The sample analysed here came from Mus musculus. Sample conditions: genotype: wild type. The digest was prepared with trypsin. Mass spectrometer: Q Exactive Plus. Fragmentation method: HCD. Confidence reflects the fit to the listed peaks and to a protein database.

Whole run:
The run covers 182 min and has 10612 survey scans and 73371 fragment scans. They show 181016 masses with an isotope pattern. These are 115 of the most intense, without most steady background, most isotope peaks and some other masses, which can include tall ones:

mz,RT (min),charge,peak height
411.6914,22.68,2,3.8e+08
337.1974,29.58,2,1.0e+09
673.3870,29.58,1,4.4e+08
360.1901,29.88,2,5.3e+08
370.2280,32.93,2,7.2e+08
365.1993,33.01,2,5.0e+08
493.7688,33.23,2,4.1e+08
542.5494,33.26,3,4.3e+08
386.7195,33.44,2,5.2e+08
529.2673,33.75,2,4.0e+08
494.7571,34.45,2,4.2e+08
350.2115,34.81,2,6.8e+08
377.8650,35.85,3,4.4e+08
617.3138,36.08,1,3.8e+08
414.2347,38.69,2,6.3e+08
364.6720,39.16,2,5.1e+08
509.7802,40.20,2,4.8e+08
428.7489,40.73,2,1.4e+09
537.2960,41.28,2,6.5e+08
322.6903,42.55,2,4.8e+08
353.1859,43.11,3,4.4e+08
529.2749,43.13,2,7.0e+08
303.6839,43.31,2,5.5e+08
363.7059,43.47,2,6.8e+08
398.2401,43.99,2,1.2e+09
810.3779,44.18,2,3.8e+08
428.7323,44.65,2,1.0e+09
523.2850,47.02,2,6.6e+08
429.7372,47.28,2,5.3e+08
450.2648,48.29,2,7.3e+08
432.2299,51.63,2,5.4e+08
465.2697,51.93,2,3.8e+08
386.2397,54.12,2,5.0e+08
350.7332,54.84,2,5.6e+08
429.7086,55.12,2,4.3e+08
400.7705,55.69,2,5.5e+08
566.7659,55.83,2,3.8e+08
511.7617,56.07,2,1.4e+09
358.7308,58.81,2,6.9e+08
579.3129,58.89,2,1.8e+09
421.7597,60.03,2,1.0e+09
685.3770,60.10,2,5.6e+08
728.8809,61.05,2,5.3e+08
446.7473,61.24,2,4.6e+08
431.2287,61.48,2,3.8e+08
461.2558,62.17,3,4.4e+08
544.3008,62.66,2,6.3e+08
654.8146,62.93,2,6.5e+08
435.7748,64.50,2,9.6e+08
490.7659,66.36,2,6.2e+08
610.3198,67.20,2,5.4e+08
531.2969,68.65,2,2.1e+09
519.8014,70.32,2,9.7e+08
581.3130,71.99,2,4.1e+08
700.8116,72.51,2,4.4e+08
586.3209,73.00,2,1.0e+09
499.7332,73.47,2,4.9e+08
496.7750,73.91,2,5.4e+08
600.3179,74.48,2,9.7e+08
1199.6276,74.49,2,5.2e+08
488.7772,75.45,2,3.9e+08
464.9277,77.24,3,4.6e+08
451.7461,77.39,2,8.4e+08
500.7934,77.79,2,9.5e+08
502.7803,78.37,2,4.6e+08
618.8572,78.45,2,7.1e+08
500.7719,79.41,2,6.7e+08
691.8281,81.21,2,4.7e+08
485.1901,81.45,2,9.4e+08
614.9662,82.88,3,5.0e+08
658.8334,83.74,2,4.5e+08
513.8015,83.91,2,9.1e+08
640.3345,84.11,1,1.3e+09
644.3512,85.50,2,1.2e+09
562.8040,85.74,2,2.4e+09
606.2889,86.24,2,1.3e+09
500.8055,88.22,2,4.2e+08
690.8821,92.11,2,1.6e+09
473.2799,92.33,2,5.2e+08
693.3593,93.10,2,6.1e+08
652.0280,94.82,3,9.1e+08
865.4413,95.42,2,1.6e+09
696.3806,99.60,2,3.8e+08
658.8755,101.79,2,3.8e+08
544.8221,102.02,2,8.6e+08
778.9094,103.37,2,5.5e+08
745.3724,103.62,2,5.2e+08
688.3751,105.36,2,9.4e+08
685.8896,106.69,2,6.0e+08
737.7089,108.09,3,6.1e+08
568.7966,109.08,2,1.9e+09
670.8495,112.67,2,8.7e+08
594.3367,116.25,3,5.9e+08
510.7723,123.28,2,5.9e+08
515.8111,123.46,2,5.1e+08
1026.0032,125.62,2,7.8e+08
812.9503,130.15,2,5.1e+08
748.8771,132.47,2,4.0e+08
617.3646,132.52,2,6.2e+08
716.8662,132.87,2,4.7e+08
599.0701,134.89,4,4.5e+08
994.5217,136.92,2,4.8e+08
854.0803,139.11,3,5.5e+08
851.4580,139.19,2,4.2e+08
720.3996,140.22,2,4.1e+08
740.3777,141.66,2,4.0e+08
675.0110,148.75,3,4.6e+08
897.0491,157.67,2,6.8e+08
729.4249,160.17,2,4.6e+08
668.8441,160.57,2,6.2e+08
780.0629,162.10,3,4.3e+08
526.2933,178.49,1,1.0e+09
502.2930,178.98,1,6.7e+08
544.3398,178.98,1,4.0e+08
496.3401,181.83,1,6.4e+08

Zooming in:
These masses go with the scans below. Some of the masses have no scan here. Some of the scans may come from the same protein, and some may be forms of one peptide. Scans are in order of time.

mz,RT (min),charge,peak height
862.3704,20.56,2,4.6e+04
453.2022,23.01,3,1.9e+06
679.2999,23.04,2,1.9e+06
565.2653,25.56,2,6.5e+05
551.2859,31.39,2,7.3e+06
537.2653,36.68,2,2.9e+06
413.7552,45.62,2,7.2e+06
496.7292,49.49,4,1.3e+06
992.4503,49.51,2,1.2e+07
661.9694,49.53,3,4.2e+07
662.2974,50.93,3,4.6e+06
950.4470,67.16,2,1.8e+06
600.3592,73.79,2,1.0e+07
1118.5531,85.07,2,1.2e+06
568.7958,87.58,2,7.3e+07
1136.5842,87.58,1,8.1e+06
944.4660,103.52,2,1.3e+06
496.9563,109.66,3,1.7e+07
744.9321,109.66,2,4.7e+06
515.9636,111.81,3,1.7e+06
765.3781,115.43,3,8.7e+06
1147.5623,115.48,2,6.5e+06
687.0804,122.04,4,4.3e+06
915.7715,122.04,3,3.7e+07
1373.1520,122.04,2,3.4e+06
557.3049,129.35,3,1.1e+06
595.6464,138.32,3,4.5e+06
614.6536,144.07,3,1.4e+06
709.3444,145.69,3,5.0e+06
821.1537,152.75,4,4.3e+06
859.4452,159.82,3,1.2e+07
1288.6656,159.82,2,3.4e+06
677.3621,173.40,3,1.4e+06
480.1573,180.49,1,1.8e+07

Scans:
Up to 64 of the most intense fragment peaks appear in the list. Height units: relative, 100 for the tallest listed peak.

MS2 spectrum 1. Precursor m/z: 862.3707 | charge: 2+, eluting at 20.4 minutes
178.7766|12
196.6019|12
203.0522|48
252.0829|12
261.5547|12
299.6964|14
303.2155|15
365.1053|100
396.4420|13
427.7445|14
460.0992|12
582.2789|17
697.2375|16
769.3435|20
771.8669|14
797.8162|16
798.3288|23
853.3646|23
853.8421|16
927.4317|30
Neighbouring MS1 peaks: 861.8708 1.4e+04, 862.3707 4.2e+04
Fragment annotation: -
Potential peptides: not identified

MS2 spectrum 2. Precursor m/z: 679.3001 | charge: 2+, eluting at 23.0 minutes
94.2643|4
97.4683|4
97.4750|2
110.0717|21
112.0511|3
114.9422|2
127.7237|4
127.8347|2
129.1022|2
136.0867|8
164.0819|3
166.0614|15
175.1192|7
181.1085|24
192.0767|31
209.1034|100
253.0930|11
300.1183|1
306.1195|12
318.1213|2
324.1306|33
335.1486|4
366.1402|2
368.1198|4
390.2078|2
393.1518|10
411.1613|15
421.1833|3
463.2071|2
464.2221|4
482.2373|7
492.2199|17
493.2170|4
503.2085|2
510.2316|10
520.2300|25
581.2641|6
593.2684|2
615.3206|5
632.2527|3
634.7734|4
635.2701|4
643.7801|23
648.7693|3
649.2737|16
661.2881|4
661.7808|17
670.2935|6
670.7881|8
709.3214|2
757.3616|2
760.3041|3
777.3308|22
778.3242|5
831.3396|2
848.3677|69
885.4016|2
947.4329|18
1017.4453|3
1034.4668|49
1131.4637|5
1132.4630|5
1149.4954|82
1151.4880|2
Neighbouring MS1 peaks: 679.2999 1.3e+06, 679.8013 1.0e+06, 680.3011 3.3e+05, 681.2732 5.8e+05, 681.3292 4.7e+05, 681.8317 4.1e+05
Fragment annotation:
mz,ion
175.1192,y(1)
335.1486,y(2)
463.2071,y(3)
520.2300,y(4)
649.2737,y(5)
777.3308,y(6)
848.3677,y(7)
947.4329,y(8)
1034.4668,y(9)
1149.4954,y(10)
643.7801,y(11)++
209.1034,b(2)
324.1306,b(3)
411.1613,b(4)
510.2316,b(5)
581.2641,b(6)
709.3214,b(7)
318.1213,y(2)-NH3
503.2085,y(4)-NH3
632.2527,y(5)-NH3
760.3041,y(6)-NH3
831.3396,y(7)-NH3
1017.4453,y(9)-NH3
1132.4630,y(10)-NH3
634.7734,y(11)-H2O++
635.2701,y(11)-NH3++
306.1195,b(3)-H2O
393.1518,b(4)-H2O
492.2199,b(5)-H2O
181.1085,a(2)
482.2373,a(5)
670.2935,parent-H2O++
670.7881,parent-NH3++
253.0930,int(HD)
110.0717,immonium H
Potential peptides: {"AHDSVAQEGQC[+57.0215]R": "99%"}

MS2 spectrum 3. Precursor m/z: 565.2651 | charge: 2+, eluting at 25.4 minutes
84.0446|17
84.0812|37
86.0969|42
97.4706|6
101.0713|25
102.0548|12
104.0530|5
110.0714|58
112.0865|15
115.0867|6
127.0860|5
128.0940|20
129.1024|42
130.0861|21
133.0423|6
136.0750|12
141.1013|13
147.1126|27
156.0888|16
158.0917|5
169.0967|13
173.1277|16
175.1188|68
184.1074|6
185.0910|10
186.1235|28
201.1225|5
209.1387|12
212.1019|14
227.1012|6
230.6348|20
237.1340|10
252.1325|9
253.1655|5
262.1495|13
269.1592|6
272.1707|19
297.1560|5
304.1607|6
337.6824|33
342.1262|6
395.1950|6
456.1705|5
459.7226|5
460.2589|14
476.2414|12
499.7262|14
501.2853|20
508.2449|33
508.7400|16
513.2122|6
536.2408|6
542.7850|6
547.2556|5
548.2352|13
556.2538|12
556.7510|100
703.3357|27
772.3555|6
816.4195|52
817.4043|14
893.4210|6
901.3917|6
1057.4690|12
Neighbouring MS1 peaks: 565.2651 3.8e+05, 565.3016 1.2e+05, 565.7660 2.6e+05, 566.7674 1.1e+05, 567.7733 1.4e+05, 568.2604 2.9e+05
Fragment annotation:
mz,ion
175.1188,y(1)
304.1607,y(2)
460.2589,y(3)
337.6824,y(5)++
395.1950,y(6)++
459.7226,y(7)++
508.2449,y(8)++
212.1019,b(2)
456.1705,b(4)
158.0917,y(1)-NH3
772.3555,y(6)-NH3
901.3917,y(7)-NH3
499.7262,y(8)-NH3++
184.1074,a(2)
556.2538,parent-H2O++
556.7510,parent-NH3++
342.1262,int(PED)
84.0446,immonium E-H2O
102.0548,immonium E
112.0865,immonium R-NH3
Potential peptides: {"NPEDVDRER": "99%"}

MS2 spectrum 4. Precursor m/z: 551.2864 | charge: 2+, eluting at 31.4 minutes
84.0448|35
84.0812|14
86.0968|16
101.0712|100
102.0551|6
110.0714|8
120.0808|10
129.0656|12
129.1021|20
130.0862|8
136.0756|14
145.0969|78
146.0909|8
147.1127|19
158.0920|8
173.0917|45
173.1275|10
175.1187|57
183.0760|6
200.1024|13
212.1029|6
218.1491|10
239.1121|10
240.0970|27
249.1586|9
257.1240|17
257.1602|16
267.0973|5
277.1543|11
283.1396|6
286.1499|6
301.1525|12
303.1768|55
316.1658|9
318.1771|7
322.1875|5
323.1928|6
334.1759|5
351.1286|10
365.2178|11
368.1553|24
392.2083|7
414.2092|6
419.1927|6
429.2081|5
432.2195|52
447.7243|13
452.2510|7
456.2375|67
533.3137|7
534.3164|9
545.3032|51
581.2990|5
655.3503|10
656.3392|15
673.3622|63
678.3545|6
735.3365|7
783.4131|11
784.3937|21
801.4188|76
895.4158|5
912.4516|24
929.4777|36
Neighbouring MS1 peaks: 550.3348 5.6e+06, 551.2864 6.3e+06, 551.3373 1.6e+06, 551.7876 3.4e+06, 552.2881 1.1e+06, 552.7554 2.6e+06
Fragment annotation:
mz,ion
175.1187,y(1)
303.1768,y(2)
432.2195,y(3)
545.3032,y(4)
673.3622,y(5)
801.4188,y(6)
929.4777,y(7)
173.0917,b(2)
301.1525,b(3)
429.2081,b(4)
158.0920,y(1)-NH3
286.1499,y(2)-NH3
414.2092,y(3)-H2O
655.3503,y(5)-H2O
656.3392,y(5)-NH3
783.4131,y(6)-H2O
784.3937,y(6)-NH3
392.2083,y(6)-H2O++
912.4516,y(7)-NH3
456.2375,y(7)-H2O++
283.1396,b(3)-H2O
145.0969,a(2)
200.1024,int(AQ)
257.1240,int(QQ)
84.0448,immonium E-H2O
86.0968,immonium L/I
101.0712,immonium Q
102.0551,immonium E
Potential peptides: {"TAQQQLEQR": "99%"}

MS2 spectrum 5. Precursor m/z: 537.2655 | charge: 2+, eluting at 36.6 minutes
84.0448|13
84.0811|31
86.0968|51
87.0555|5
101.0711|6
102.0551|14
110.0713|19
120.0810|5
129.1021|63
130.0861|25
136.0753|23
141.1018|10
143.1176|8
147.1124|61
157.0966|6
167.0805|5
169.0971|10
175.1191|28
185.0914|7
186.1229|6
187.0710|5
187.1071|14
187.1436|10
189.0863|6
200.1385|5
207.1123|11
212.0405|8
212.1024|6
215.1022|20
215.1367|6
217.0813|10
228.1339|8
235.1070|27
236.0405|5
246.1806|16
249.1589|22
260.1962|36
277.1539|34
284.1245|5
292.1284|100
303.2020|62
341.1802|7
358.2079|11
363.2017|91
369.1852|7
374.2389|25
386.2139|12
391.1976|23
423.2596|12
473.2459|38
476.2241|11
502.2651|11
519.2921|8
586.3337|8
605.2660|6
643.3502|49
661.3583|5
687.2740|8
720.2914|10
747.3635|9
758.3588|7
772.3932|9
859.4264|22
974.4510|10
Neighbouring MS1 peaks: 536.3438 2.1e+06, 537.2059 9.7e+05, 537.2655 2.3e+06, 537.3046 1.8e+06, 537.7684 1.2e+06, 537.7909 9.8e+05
Fragment annotation:
mz,ion
175.1191,y(1)
386.2139,y(3)
473.2459,y(4)
586.3337,y(5)
643.3502,y(6)
772.3932,y(7)
859.4264,y(8)
974.4510,y(9)
215.1022,b(2)
369.1852,y(3)-NH3
284.1245,b(3)-H2O
187.1071,a(2)
84.0448,immonium E-H2O
86.0968,immonium L/I
87.0555,immonium N
102.0551,immonium E
Potential peptides: {"VDSEGISPNR": "99%"}

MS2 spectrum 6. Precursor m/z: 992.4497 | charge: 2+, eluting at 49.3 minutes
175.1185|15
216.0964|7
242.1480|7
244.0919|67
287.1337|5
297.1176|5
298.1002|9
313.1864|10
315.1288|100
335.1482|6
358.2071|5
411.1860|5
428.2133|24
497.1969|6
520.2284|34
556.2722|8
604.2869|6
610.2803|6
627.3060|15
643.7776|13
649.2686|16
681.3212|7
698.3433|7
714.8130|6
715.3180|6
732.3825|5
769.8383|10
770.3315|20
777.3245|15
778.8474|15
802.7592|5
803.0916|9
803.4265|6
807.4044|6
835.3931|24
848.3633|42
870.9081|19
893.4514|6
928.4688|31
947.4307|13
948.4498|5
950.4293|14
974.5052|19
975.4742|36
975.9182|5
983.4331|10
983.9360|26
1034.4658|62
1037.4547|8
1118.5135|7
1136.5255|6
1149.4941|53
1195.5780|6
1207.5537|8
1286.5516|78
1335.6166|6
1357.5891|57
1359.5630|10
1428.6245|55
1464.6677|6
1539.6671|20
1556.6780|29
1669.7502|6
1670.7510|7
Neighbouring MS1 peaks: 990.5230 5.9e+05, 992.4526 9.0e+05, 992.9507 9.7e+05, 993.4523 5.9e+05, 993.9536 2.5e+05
Compared with scan 2, this peptide measures about 626.30 Da heavier. Recurring here: scan 2's y(4), y(5), y(6), y(7), y(8), y(9), y(10) and y(11)++. Moved by the same mass: that scan's b(2) to 835.3931 (b(8) here), b(3) to 950.4293 (b(9) here), b(4) to 1037.4547 (b(10) here), b(5) to 1136.5255 (b(11) here), b(6) to 1207.5537 (b(12) here).
Fragment annotation:
mz,ion
175.1185,y(1)
335.1482,y(2)
520.2284,y(4)
649.2686,y(5)
777.3245,y(6)
848.3633,y(7)
947.4307,y(8)
1034.4658,y(9)
1149.4941,y(10)
1286.5516,y(11)
643.7776,y(11)++
1357.5891,y(12)
1428.6245,y(13)
714.8130,y(13)++
1556.6780,y(14)
778.8474,y(14)++
1669.7502,y(15)
870.9081,y(16)++
244.0919,b(2)
315.1288,b(3)
428.2133,b(4)
556.2722,b(5)
627.3060,b(6)
698.3433,b(7)
835.3931,b(8)
950.4293,b(9)
1037.4547,b(10)
1136.5255,b(11)
1207.5537,b(12)
604.2869,b(12)++
1335.6166,b(13)
1464.6677,b(14)
1539.6671,y(14)-NH3
769.8383,y(14)-H2O++
770.3315,y(14)-NH3++
297.1176,b(3)-H2O
298.1002,b(3)-NH3
411.1860,b(4)-NH3
610.2803,b(6)-NH3
681.3212,b(7)-NH3
1118.5135,b(11)-H2O
216.0964,a(2)
287.1337,a(3)
807.4044,a(8)
983.4331,parent-H2O++
983.9360,parent-NH3++
242.1480,int(IQ)
313.1864,int(AIQ)
715.3180,y(13)++ isotope
1670.7510,y(15) isotope
Potential peptides: {"NEAIQAAHDSVAQEGQC[+57.0215]R": "99%"}

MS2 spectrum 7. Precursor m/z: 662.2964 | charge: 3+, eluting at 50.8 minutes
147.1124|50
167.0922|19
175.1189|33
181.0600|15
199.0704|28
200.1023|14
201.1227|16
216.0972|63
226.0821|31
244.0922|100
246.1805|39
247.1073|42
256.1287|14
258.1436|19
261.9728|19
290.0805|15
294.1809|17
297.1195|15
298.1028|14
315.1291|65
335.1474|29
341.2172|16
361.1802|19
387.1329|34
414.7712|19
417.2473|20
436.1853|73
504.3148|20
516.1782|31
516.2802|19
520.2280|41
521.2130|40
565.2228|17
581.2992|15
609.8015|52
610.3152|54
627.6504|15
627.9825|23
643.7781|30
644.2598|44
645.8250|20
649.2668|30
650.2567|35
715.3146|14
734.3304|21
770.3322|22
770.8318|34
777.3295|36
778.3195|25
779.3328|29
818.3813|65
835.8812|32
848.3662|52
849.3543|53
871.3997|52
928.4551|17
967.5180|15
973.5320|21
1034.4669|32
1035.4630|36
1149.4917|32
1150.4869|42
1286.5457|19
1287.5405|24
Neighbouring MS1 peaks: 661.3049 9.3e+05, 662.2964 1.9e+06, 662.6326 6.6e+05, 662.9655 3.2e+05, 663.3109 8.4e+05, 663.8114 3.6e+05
Fragment annotation:
mz,ion
175.1189,y(1)
335.1474,y(2)
520.2280,y(4)
649.2668,y(5)
777.3295,y(6)
848.3662,y(7)
1034.4669,y(9)
1149.4917,y(10)
1286.5457,y(11)
643.7781,y(11)++
779.3328,y(14)++
835.8812,y(15)++
871.3997,y(16)++
244.0922,b(2)
315.1291,b(3)
770.3322,y(14)-H2O++
770.8318,y(14)-NH3++
226.0821,b(2)-H2O
297.1195,b(3)-H2O
298.1028,b(3)-NH3
818.3813,b(8)-H2O
216.0972,a(2)
200.1023,int(AQ)
258.1436,int(SVA)
1035.4630,y(9) isotope
1150.4869,y(10) isotope
1287.5405,y(11) isotope
Potential peptides: {"NEAIQ[+0.9840]AAHDSVAQEGQC[+57.0215]R": "40%", "NEAIQAAHDSVAQEGQ[+0.9840]C[+57.0215]R": "30%", "NEAIQAAHDSVAQ[+0.9840]EGQC[+57.0215]R": "10%", "something else": "20%"}
The fragments leave the site open.

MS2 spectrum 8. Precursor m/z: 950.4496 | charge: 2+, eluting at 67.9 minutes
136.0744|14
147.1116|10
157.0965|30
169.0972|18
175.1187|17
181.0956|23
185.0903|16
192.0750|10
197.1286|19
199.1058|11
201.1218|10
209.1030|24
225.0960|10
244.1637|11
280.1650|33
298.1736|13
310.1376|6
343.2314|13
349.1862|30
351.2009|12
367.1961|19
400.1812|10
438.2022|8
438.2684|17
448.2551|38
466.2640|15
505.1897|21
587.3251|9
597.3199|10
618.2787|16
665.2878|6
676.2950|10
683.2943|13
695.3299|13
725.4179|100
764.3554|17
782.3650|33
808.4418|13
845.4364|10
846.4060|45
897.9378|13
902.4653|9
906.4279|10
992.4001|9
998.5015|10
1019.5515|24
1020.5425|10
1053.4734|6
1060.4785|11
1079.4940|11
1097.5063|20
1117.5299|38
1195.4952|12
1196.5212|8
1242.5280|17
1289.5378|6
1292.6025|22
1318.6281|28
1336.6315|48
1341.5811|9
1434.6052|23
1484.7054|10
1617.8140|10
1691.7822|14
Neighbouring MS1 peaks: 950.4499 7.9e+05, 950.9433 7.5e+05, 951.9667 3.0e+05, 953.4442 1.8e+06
Fragment annotation:
mz,ion
147.1116,y(1)
676.2950,y(6)
992.4001,y(9)
1242.5280,y(11)
1691.7822,y(16)
846.4060,y(16)++
209.1030,b(2)
906.4279,y(17)-NH3++
Potential peptides: {"AHPGPVVHISDNPMDEGK": "90%"}

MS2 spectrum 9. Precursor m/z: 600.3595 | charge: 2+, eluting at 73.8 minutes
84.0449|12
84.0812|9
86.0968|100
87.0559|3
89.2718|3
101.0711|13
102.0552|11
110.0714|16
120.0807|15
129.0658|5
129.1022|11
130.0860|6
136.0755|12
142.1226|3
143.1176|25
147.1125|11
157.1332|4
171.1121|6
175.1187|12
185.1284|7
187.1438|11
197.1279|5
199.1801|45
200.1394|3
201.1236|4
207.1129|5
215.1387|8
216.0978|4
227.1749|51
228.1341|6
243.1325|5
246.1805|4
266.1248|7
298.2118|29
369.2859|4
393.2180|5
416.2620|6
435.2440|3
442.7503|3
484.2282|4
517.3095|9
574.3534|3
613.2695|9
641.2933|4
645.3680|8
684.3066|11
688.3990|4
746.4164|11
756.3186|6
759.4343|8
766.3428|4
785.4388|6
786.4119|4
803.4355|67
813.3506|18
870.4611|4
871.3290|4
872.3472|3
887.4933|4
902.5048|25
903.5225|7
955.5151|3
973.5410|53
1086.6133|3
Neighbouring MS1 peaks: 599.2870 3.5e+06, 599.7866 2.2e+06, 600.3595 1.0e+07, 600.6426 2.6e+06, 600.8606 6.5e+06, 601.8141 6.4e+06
Fragment annotation:
mz,ion
175.1187,y(1)
416.2620,y(4)
517.3095,y(5)
645.3680,y(6)
746.4164,y(7)
803.4355,y(8)
902.5048,y(9)
973.5410,y(10)
227.1749,b(2)
298.2118,b(3)
786.4119,y(8)-NH3
393.2180,y(8)-H2O++
442.7503,y(9)-H2O++
199.1801,a(2)
129.0658,int(GA)
143.1176,int(AV-CO)
157.1332,int(LA-CO)
171.1121,int(AV)
185.1284,int(LA)
228.1341,int(AVG)
84.0449,immonium Q-NH3
86.0968,immonium L/I
101.0711,immonium Q
Potential peptides: {"ILAVGTQTGALR": "99%"}

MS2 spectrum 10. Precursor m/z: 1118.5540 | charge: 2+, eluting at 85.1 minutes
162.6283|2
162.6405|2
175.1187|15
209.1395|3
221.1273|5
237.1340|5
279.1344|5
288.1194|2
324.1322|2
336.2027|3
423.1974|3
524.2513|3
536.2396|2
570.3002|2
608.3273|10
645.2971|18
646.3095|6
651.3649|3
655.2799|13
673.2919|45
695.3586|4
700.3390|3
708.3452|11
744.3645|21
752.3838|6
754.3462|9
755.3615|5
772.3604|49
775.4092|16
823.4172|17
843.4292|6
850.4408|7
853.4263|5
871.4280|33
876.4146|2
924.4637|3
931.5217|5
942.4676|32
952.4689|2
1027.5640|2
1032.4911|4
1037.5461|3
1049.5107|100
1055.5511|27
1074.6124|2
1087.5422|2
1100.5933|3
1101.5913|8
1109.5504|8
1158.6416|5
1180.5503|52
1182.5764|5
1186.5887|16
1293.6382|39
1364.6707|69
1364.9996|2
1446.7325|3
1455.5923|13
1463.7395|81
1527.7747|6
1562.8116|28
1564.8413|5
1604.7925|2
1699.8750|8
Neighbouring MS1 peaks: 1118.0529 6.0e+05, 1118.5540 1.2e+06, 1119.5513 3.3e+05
Fragment annotation:
mz,ion
175.1187,y(1)
608.3273,y(5)
695.3586,y(6)
752.3838,y(7)
823.4172,y(8)
952.4689,y(9)
1049.5107,y(10)
1180.5503,y(11)
1293.6382,y(12)
1364.6707,y(13)
1463.7395,y(14)
1562.8116,y(15)
1699.8750,y(16)
850.4408,y(16)++
536.2396,b(5)
673.2919,b(6)
772.3604,b(7)
871.4280,b(8)
942.4676,b(9)
1055.5511,b(10)
1186.5887,b(11)
1032.4911,y(10)-NH3
1446.7325,y(14)-NH3
655.2799,b(6)-H2O
754.3462,b(7)-H2O
853.4263,b(8)-H2O
924.4637,b(9)-H2O
1037.5461,b(10)-H2O
221.1273,a(2)
645.2971,a(6)
744.3645,a(7)
1109.5504,parent-NH3++
209.1395,int(HV-CO)
237.1340,int(HV)
288.1194,int(TGE)
324.1322,int(GEH)
336.2027,int(HVV)
423.1974,int(GEHV)
Potential peptides: {"TFTGEHVVALMPEAGSPQHAR as its M+1 isotope": "99%"}

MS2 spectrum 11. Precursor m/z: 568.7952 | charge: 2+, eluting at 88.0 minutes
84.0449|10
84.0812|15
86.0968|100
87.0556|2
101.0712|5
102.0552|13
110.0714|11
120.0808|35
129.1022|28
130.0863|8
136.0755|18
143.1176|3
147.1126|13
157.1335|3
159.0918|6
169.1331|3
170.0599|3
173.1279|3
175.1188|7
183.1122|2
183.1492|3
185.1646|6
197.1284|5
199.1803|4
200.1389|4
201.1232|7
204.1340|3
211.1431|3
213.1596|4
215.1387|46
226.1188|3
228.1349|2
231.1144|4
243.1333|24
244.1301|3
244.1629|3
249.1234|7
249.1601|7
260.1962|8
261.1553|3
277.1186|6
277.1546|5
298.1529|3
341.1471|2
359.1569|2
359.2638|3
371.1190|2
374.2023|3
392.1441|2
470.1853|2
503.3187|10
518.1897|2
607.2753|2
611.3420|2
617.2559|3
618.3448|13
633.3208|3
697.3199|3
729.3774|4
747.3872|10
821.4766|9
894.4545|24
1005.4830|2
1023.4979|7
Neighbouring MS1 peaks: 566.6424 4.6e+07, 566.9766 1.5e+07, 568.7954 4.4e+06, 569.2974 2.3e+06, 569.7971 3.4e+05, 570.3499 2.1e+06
Fragment annotation:
mz,ion
147.1126,y(1)
260.1962,y(2)
359.2638,y(3)
503.3187,y(5)
618.3448,y(6)
747.3872,y(7)
894.4545,y(8)
1023.4979,y(9)
243.1333,b(2)
129.1022,y(1)-H2O
130.0863,y(1)-NH3
729.3774,y(7)-H2O
1005.4830,y(9)-H2O
215.1387,a(2)
185.1646,int(VL-CO)
213.1596,int(VL)
226.1188,int(GSV-H2O)
244.1301,int(GSV)
249.1234,int(EF-CO)
277.1186,int(EF)
359.1569,int(DGSV)
392.1441,int(FED)
84.0449,immonium E-H2O
84.0812,immonium K-NH3
86.0968,immonium L/I
102.0552,immonium E
120.0808,immonium F
Potential peptides: {"LEFEDGSVLK": "99%"}

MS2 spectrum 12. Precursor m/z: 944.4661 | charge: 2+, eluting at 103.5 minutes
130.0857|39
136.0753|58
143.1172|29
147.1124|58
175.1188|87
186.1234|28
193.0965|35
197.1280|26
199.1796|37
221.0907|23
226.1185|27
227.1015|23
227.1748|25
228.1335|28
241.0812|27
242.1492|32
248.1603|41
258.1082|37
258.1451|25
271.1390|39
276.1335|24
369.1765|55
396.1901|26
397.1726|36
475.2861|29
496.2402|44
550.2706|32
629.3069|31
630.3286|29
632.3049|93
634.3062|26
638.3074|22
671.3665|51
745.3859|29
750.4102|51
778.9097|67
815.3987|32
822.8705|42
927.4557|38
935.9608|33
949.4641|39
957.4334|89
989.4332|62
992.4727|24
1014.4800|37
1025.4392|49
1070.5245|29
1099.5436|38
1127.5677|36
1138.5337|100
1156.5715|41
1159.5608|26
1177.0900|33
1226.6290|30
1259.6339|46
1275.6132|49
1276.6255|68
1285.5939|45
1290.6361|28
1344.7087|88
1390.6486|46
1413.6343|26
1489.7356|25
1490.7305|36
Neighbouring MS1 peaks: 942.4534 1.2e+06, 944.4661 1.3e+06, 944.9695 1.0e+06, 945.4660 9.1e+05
Fragment annotation:
mz,ion
147.1124,y(1)
248.1603,y(2)
475.2861,y(4)
750.4102,y(6)
1275.6132,y(10)
638.3074,y(10)++
227.1748,b(2)
1025.4392,b(8)
1138.5337,b(9)
1285.5939,b(10)
1413.6343,b(11)
130.0857,y(1)-NH3
629.3069,y(10)-H2O++
822.8705,y(13)-NH3++
199.1796,a(2)
935.9608,parent-NH3++
1276.6255,y(10) isotope
Potential peptides: {"LLQEEHC[+57.0215]DIFQNLTK": "99%"}

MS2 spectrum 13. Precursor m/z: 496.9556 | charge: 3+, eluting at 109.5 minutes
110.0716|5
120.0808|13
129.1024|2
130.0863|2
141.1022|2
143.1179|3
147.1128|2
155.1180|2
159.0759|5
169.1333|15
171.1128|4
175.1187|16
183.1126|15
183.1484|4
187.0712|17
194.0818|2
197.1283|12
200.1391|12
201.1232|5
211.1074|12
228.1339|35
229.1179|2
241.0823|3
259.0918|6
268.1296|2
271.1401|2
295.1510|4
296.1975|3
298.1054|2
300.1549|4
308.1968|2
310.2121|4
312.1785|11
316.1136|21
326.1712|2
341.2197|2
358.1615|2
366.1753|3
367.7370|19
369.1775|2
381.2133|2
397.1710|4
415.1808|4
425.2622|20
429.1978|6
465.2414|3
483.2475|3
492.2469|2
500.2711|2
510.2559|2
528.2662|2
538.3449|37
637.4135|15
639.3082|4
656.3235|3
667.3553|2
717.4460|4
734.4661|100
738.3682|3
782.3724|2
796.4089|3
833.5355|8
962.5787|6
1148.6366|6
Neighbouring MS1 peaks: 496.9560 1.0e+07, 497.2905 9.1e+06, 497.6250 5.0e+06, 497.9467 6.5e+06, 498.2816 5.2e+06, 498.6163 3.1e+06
Fragment annotation:
mz,ion
175.1187,y(1)
312.1785,y(2)
425.2622,y(3)
538.3449,y(4)
637.4135,y(5)
734.4661,y(6)
367.7370,y(6)++
833.5355,y(7)
962.5787,y(8)
1148.6366,y(10)
228.1339,b(2)
341.2197,b(3)
656.3235,b(6)
295.1510,y(2)-NH3
717.4460,y(6)-NH3
211.1074,b(2)-NH3
381.2133,b(4)-NH3
510.2559,b(5)-NH3
738.3682,b(7)-NH3
200.1391,a(2)
143.1179,int(LG-CO)
159.0759,int(GE-CO)
169.1333,int(VP-CO)
171.1128,int(LG)
187.0712,int(GE)
197.1283,int(VP)
201.1232,int(EV-CO)
229.1179,int(EV)
241.0823,int(EE-H2O)
259.0918,int(EE)
296.1975,int(VPV)
298.1054,int(GEE-H2O)
300.1549,int(LGE)
310.2121,int(PVI)
316.1136,int(GEE)
326.1712,int(EVP)
358.1615,int(EEV)
415.1808,int(GEEV)
429.1978,int(LGEE)
110.0716,immonium H
Potential peptides: {"LNLGEEVPVIIHR": "99%"}

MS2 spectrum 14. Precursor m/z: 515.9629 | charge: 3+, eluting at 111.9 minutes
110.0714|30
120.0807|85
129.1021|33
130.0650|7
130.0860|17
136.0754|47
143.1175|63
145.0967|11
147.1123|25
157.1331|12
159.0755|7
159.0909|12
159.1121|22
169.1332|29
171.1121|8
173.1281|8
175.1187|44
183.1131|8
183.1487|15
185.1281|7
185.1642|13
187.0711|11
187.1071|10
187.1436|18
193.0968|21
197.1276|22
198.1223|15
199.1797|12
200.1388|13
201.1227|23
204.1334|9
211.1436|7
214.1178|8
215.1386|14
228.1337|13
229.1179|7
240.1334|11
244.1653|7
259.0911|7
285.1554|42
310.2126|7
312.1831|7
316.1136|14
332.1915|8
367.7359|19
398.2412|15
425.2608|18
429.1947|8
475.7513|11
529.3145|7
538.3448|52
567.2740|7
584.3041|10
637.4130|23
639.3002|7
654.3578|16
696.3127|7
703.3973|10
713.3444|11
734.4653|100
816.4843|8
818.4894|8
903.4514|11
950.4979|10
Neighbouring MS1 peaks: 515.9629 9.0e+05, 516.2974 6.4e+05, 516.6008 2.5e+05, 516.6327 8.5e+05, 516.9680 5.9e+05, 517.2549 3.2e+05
Compared with scan 13, the neutral mass is about 57.02 Da heavier. The peaks in common include that scan's y(1), y(3), y(4), y(5), y(6) and y(6)++. Shifted by that mass: scan 13's b(2) to 285.1554, b(3) to 398.2412, b(6) to 713.3444.
Fragment annotation:
mz,ion
175.1187,y(1)
425.2608,y(3)
538.3448,y(4)
637.4130,y(5)
734.4653,y(6)
367.7359,y(6)++
171.1121,b(1)
285.1554,b(2)
398.2412,b(3)
584.3041,b(5)
713.3444,b(6)
567.2740,b(5)-NH3
696.3127,b(6)-NH3
143.1175,a(1)
310.2126,int(PVI)
316.1136,int(GEE)
429.1947,int(LGEE)
110.0714,immonium H
Potential peptides: {"[+57.0215]-LNLGEEVPVIIHR": "90%"}

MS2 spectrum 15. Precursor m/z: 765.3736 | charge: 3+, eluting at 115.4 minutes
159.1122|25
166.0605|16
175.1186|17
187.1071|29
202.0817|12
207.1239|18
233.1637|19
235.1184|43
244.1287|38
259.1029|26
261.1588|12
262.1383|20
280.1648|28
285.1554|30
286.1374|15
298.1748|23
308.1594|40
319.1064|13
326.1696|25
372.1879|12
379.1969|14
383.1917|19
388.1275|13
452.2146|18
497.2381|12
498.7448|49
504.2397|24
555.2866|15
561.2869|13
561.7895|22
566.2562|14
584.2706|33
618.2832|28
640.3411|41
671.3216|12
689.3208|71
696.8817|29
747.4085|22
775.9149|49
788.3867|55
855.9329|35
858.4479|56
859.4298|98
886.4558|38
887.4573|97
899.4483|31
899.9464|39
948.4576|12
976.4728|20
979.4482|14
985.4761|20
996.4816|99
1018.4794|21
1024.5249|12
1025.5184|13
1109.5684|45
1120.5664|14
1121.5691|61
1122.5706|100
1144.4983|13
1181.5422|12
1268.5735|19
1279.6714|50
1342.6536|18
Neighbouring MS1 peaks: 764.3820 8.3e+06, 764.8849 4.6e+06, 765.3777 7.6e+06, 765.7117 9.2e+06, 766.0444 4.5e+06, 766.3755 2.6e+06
Fragment annotation:
mz,ion
262.1383,y(2)
504.2397,y(4)
618.2832,y(5)
689.3208,y(6)
788.3867,y(7)
859.4298,y(8)
996.4816,y(9)
498.7448,y(9)++
1109.5684,y(10)
555.2866,y(10)++
1279.6714,y(12)
640.3411,y(12)++
696.8817,y(13)++
747.4085,y(14)++
775.9149,y(15)++
855.9329,y(16)++
899.4483,y(17)++
326.1696,b(3)
383.1917,b(4)
497.2381,b(5)
584.2706,b(6)
244.1287,y(2)-H2O
372.1879,y(3)-H2O
979.4482,y(9)-NH3
976.4728,y(19)-NH3++
308.1594,b(3)-H2O
566.2562,b(6)-H2O
298.1748,a(3)
202.0817,int(NS)
259.1029,int(GNS)
285.1554,int(IGN)
319.1064,int(C[+57.0215]GT)
899.9464,y(17)++ isotope
Potential peptides: {"[-17.0265]-QTIGNSC[+57.0215]GTIGLIHAVANNQDK": "90%"}

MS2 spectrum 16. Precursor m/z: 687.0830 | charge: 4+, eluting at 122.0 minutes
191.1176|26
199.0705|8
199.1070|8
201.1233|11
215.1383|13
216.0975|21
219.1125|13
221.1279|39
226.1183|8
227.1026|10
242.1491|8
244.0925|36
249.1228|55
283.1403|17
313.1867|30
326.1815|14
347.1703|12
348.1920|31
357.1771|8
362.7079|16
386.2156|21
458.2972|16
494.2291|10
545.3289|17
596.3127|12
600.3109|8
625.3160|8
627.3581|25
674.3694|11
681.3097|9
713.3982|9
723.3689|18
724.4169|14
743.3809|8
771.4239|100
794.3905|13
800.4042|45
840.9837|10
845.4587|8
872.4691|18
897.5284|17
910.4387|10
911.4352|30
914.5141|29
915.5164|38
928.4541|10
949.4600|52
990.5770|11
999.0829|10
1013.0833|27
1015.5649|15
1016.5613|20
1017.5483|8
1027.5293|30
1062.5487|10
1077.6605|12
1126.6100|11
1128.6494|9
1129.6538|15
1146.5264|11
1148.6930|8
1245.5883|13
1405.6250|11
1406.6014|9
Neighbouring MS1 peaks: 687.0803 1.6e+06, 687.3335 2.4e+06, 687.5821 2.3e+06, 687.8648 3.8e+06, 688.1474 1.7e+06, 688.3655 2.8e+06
Fragment annotation:
mz,ion
458.2972,y(4)
545.3289,y(5)
674.3694,y(6)
771.4239,y(7)
386.2156,y(7)++
872.4691,y(8)
219.1125,b(2)
347.1703,b(3)
1146.5264,b(10)
1245.5883,b(11)
1405.6250,b(12)
191.1176,a(2)
283.1403,int(PAN)
625.3160,int(PESPTI)
Potential peptides: {"AFQFVETHGEVC[+57.0215]PANWTPESPTIK": "90%"}

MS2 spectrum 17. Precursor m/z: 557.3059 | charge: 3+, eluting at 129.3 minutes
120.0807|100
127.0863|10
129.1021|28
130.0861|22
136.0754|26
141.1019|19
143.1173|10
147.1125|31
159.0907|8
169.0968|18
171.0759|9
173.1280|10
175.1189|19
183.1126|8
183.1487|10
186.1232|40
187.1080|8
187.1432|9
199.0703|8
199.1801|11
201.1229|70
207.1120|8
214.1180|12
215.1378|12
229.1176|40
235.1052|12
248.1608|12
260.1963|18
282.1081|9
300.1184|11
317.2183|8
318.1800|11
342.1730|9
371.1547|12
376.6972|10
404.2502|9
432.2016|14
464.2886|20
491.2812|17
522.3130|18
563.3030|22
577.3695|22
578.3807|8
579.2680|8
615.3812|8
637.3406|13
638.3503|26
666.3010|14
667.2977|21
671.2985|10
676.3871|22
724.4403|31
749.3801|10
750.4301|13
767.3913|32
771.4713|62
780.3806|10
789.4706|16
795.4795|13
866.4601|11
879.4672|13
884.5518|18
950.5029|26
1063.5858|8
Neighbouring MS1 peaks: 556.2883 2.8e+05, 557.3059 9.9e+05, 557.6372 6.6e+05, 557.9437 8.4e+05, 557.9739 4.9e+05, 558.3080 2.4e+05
Fragment annotation:
mz,ion
147.1125,y(1)
248.1608,y(2)
563.3030,y(5)
676.3871,y(6)
789.4706,y(7)
667.2977,b(7)
780.3806,b(8)
129.1021,y(1)-H2O
130.0861,y(1)-NH3
Potential peptides: {"GGLGHMNITLLSDITK": "90%"}

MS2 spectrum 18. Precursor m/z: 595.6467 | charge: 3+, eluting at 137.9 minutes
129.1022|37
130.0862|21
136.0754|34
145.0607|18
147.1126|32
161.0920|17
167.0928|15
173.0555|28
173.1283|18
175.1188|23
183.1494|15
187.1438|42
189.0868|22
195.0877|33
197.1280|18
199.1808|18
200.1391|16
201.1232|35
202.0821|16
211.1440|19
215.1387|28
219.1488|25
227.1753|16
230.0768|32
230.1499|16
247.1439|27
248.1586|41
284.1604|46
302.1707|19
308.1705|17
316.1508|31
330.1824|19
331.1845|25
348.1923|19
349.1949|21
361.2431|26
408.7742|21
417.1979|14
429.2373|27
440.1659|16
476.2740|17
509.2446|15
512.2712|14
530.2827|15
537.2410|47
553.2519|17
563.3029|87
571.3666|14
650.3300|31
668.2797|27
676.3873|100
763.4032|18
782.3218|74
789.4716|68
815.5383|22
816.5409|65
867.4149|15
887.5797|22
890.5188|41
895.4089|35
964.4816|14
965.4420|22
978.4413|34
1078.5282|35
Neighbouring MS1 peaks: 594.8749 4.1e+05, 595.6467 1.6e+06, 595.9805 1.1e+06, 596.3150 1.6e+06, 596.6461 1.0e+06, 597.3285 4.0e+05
Compared with scan 17, this peptide measures about 115.02 Da heavier. Shared peaks include scan 17's y(1), y(2), y(5), y(6) and y(7). Moved by the same mass: scan 17's b(7) to 782.3218 (b(8) here), b(8) to 895.4089 (b(9) here).
Fragment annotation:
mz,ion
147.1126,y(1)
248.1586,y(2)
361.2431,y(3)
476.2740,y(4)
563.3029,y(5)
676.3873,y(6)
789.4716,y(7)
890.5188,y(8)
173.0555,b(2)
230.0768,b(3)
537.2410,b(6)
668.2797,b(7)
782.3218,b(8)
895.4089,b(9)
129.1022,y(1)-H2O
130.0862,y(1)-NH3
230.1499,y(2)-H2O
330.1824,y(6)-NH3++
978.4413,b(10)-H2O
145.0607,a(2)
202.0821,a(3)
509.2446,a(6)
867.4149,a(9)
167.0928,int(GH-CO)
173.1283,int(LS-CO)
187.1438,int(IT-CO)
195.0877,int(GH)
197.1280,int(IT-H2O)
199.1808,int(LL-CO)
201.1232,int(LS)
215.1387,int(IT)
227.1753,int(LL)
308.1705,int(LGH)
316.1508,int(LSD)
417.1979,int(SDIT)
429.2373,int(LLSD)
Potential peptides: {"N[+0.9840]GGLGHMNITLLSDITK": "98%"}

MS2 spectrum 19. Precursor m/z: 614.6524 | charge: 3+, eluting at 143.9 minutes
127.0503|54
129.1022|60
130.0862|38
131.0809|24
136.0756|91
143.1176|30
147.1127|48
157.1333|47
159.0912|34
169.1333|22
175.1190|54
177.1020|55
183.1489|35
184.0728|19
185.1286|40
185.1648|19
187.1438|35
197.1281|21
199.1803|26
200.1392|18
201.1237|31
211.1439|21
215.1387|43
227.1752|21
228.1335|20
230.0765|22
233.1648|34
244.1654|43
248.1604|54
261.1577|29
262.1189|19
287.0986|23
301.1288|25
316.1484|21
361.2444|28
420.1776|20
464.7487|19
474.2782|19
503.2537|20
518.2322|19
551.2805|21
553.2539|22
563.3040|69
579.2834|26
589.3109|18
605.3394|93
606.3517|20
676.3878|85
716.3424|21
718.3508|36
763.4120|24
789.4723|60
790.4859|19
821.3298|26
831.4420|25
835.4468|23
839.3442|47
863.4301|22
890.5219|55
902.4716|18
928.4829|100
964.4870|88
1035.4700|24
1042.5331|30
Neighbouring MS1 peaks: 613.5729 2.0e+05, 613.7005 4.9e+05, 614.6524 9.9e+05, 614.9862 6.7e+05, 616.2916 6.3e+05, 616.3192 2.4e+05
Against scan 18, this peptide measures about 57.02 Da heavier. The peaks in common include that scan's y(1), y(2), y(3), y(5), y(6), y(7) and y(8). Moved by the same mass: scan 18's b(8) to 839.3442.
Fragment annotation:
mz,ion
147.1127,y(1)
248.1604,y(2)
361.2444,y(3)
563.3040,y(5)
676.3878,y(6)
789.4723,y(7)
890.5219,y(8)
839.3442,b(8)
420.1776,b(8)++
129.1022,y(1)-H2O
130.0862,y(1)-NH3
821.3298,b(8)-H2O
1035.4700,b(10)-H2O
518.2322,b(10)-H2O++
228.1335,int(GGL)
316.1484,int(LSD)
Potential peptides: {"[+42.0106]-NGGLGHM[+15.9949]NITLLSDITK": "70%", "something else": "30%"}

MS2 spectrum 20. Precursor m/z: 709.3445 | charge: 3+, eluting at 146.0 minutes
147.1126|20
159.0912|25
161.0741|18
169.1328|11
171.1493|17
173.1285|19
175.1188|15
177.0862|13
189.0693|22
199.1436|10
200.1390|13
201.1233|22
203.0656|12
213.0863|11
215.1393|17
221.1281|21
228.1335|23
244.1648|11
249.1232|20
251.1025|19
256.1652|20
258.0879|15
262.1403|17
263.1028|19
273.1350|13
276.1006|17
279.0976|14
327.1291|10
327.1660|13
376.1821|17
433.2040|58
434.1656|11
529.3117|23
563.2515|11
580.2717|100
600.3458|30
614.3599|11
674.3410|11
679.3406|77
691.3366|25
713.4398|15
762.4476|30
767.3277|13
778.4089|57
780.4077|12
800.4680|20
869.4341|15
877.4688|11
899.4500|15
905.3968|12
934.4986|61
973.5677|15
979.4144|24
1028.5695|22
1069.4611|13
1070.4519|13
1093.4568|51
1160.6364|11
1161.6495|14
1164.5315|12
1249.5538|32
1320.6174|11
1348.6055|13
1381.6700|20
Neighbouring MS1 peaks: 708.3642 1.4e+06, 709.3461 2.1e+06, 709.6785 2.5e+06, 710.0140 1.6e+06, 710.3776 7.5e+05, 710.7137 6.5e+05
Fragment annotation: -
Potential peptides: none found

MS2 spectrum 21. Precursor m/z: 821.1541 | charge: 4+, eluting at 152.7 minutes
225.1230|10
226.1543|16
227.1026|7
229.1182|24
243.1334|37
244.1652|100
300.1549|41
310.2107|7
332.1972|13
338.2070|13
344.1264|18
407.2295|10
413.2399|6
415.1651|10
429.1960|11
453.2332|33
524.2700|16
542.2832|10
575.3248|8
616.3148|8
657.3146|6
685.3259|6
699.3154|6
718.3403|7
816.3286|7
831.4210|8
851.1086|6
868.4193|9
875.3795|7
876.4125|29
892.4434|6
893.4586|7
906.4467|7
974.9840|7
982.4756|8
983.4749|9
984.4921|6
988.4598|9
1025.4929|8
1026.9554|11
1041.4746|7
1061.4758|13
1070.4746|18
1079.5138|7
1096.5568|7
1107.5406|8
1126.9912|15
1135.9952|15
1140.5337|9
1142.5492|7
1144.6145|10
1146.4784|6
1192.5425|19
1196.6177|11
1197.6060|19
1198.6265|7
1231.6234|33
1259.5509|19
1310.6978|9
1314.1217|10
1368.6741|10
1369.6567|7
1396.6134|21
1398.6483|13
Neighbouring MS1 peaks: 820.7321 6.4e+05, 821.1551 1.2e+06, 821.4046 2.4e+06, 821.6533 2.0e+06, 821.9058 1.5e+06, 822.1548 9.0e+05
Fragment annotation:
mz,ion
244.1652,y(2)
575.3248,y(5)
892.4434,y(8)
1231.6234,y(11)
616.3148,y(11)++
1368.6741,y(12)
906.4467,y(16)++
974.9840,y(17)++
1025.4929,y(18)++
1142.5492,y(20)++
1314.1217,y(23)++
876.4125,y(23)+++
243.1334,b(2)
542.2832,b(5)
226.1543,y(2)-H2O
225.1230,b(2)-H2O
338.2070,b(3)-H2O
453.2332,b(4)-H2O
524.2700,b(5)-H2O
227.1026,int(PE)
229.1182,int(LD)
300.1549,int(LDA)
344.1264,int(PMD)
413.2399,int(LLDA)
415.1651,int(PMDA)
Potential peptides: {"ELLDALPMDAYTHGC[+57.0215]ILHPELTTDSMIPK": "90%"}

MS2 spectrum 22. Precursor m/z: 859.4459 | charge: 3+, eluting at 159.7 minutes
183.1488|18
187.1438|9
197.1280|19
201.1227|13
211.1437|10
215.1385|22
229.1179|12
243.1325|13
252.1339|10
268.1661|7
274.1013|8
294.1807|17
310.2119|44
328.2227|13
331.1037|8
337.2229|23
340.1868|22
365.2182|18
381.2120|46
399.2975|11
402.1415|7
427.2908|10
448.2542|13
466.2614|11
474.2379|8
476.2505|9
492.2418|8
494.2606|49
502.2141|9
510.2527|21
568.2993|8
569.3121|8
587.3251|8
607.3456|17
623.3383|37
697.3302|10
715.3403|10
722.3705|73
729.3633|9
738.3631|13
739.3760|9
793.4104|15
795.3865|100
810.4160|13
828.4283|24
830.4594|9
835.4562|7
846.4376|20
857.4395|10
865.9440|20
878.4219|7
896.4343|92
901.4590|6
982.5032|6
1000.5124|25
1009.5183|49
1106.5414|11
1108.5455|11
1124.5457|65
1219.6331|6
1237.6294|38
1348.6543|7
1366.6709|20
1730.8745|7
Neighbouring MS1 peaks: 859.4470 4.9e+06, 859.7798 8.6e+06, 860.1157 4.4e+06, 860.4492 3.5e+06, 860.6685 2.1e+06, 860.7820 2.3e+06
Fragment annotation:
mz,ion
294.1807,y(2)
381.2120,y(3)
510.2527,y(4)
623.3383,y(5)
738.3631,y(6)
795.3865,y(7)
896.4343,y(8)
1009.5183,y(9)
1124.5457,y(10)
1237.6294,y(11)
1366.6709,y(12)
1730.8745,y(16)
865.9440,y(16)++
901.4590,y(17)++
215.1385,b(2)
328.2227,b(3)
427.2908,b(4)
587.3251,b(5)
846.4376,b(8)
1000.5124,b(10)
492.2418,y(4)-H2O
878.4219,y(8)-H2O
1106.5414,y(10)-H2O
1348.6543,y(12)-H2O
197.1280,b(2)-H2O
310.2119,b(3)-H2O
569.3121,b(5)-H2O
828.4283,b(8)-H2O
982.5032,b(10)-H2O
187.1438,a(2)
399.2975,a(4)
183.1488,int(PL-CO)
201.1227,int(LD-CO)
211.1437,int(PL)
229.1179,int(LD)
243.1325,int(LE)
252.1339,int(PGP)
268.1661,int(GPL)
274.1013,int(TGD)
340.1868,int(PLE)
365.2182,int(PGPL)
474.2379,int(TLVC[+57.0215])
494.2606,int(PGPLE)
568.2993,int(PLELD)
607.3456,int(PGPLEL)
Potential peptides: {"LTLVC[+57.0215]STAPGPLELDLTGDLESFK": "99%"}

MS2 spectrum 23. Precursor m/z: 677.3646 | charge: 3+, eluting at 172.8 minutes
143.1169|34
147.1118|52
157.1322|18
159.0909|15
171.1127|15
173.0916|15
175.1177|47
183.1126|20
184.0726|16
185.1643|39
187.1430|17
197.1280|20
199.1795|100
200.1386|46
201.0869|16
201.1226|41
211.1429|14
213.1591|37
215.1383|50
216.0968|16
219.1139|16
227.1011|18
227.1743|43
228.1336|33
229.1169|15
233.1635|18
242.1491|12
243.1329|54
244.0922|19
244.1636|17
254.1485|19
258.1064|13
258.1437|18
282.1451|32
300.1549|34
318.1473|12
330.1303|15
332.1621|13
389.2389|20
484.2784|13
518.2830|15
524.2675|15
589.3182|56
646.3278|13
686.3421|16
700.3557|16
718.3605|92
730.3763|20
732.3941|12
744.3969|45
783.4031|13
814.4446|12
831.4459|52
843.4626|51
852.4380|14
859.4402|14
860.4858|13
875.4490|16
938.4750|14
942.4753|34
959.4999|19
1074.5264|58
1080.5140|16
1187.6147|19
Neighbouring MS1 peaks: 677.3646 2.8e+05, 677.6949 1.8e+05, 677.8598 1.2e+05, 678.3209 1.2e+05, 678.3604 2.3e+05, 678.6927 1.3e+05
Fragment annotation:
mz,ion
147.1118,y(1)
389.2389,y(3)
518.2830,y(4)
589.3182,y(5)
718.3605,y(6)
831.4459,y(7)
959.4999,y(8)
1074.5264,y(9)
1187.6147,y(10)
227.1743,b(2)
744.3969,b(7)
843.4626,b(8)
258.1437,y(2)-H2O
700.3557,y(6)-H2O
942.4753,y(8)-NH3
199.1795,a(2)
143.1169,int(LG-CO)
171.1127,int(LG)
173.0916,int(EA-CO)
185.1643,int(VL-CO)
201.0869,int(EA)
201.1226,int(LD-CO)
213.1591,int(VL)
215.1383,int(EL-CO)
216.0968,int(DQ-CO)
229.1169,int(LD)
242.1491,int(QI)
243.1329,int(EL)
244.0922,int(DQ)
282.1451,int(LGE-H2O)
300.1549,int(LGE)
318.1473,int(AM[+15.9949]V)
330.1303,int(EAE)
332.1621,int(LAM[+15.9949])
Potential peptides: {"ILGELAM[+15.9949]VLDQIEAELEK": "99%"}

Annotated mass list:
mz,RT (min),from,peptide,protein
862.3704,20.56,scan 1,unlabelled,-
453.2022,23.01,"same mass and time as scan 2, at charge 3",AHDSVAQEGQC[+57.0215]R,Uchl1
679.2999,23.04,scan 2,AHDSVAQEGQC[+57.0215]R,Uchl1
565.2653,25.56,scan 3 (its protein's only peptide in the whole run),NPEDVDRER,Csnk1e (rests on one peptide)
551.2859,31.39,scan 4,TAQQQLEQR,Ermn
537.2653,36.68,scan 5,VDSEGISPNR,Hsd17b4
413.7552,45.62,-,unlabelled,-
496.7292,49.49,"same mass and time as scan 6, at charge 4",NEAIQAAHDSVAQEGQC[+57.0215]R,Uchl1
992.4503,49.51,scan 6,NEAIQAAHDSVAQEGQC[+57.0215]R,Uchl1
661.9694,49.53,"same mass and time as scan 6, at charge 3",NEAIQAAHDSVAQEGQC[+57.0215]R,Uchl1
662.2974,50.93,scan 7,NEAIQ[+0.9840]AAHDSVAQEGQC[+57.0215]R (only a guess),"Uchl1, if the peptide is right"
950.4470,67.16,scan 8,AHPGPVVHISDNPMDEGK,Stxbp5
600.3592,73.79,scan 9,ILAVGTQTGALR,Stxbp5
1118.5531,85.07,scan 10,TFTGEHVVALMPEAGSPQHAR as its M+1 isotope,Gdap1l1
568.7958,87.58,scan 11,LEFEDGSVLK,Uchl1
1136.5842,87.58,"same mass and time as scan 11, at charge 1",LEFEDGSVLK,Uchl1
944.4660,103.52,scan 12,LLQEEHC[+57.0215]DIFQNLTK,Pde4b
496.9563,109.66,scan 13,LNLGEEVPVIIHR,Gdap1l1
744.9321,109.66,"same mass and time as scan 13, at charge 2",LNLGEEVPVIIHR,Gdap1l1
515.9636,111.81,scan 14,[+57.0215]-LNLGEEVPVIIHR,Gdap1l1
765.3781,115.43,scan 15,[-17.0265]-QTIGNSC[+57.0215]GTIGLIHAVANNQDK,Uchl1
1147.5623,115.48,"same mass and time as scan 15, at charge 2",[-17.0265]-QTIGNSC[+57.0215]GTIGLIHAVANNQDK,Uchl1
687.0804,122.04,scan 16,AFQFVETHGEVC[+57.0215]PANWTPESPTIK,Prdx3
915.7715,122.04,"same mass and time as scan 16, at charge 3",AFQFVETHGEVC[+57.0215]PANWTPESPTIK,Prdx3
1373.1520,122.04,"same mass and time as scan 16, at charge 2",AFQFVETHGEVC[+57.0215]PANWTPESPTIK,Prdx3
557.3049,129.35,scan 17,GGLGHMNITLLSDITK,Prdx3
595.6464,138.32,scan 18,N[+0.9840]GGLGHMNITLLSDITK,Prdx3
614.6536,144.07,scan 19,[+42.0106]-NGGLGHM[+15.9949]NITLLSDITK (uncertain),"Prdx3, if the peptide is right"
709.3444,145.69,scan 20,unlabelled,-
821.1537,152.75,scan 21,ELLDALPMDAYTHGC[+57.0215]ILHPELTTDSMIPK,Gdap1l1
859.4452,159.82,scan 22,LTLVC[+57.0215]STAPGPLELDLTGDLESFK,Arhgdia
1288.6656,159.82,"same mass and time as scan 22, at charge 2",LTLVC[+57.0215]STAPGPLELDLTGDLESFK,Arhgdia
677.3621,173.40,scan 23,ILGELAM[+15.9949]VLDQIEAELEK,Gdap1l1
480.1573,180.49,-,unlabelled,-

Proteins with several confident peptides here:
- Scans 2, 6, 11 and 15: 4 peptides of Ubiquitin carboxyl-terminal hydrolase isozyme L1 (Uchl1, Q9R0P9). These scans cover residues 84-115 and 136-153 of its 223 residues. Scan 7 may belong here too.
- Scans 8 and 9: 2 peptides of Syntaxin-binding protein 5 (Stxbp5, Q8K400). These scans cover residues 72-83 and 194-211 of its 1152 residues.
- Scans 10, 13, 14, 21 and 23: 4 peptides of Ganglioside-induced differentiation-associated protein 1-like 1 (Gdap1l1, Q8VE33). These scans cover residues 95-107, 124-144, 150-178 and 233-250 of its 370 residues.
- Scans 16, 17 and 18: 3 peptides of Thioredoxin-dependent peroxide reductase, mitochondrial (Prdx3, P20108). These scans cover residues 151-167 and 219-242 of its 257 residues. Scan 19 may belong here too.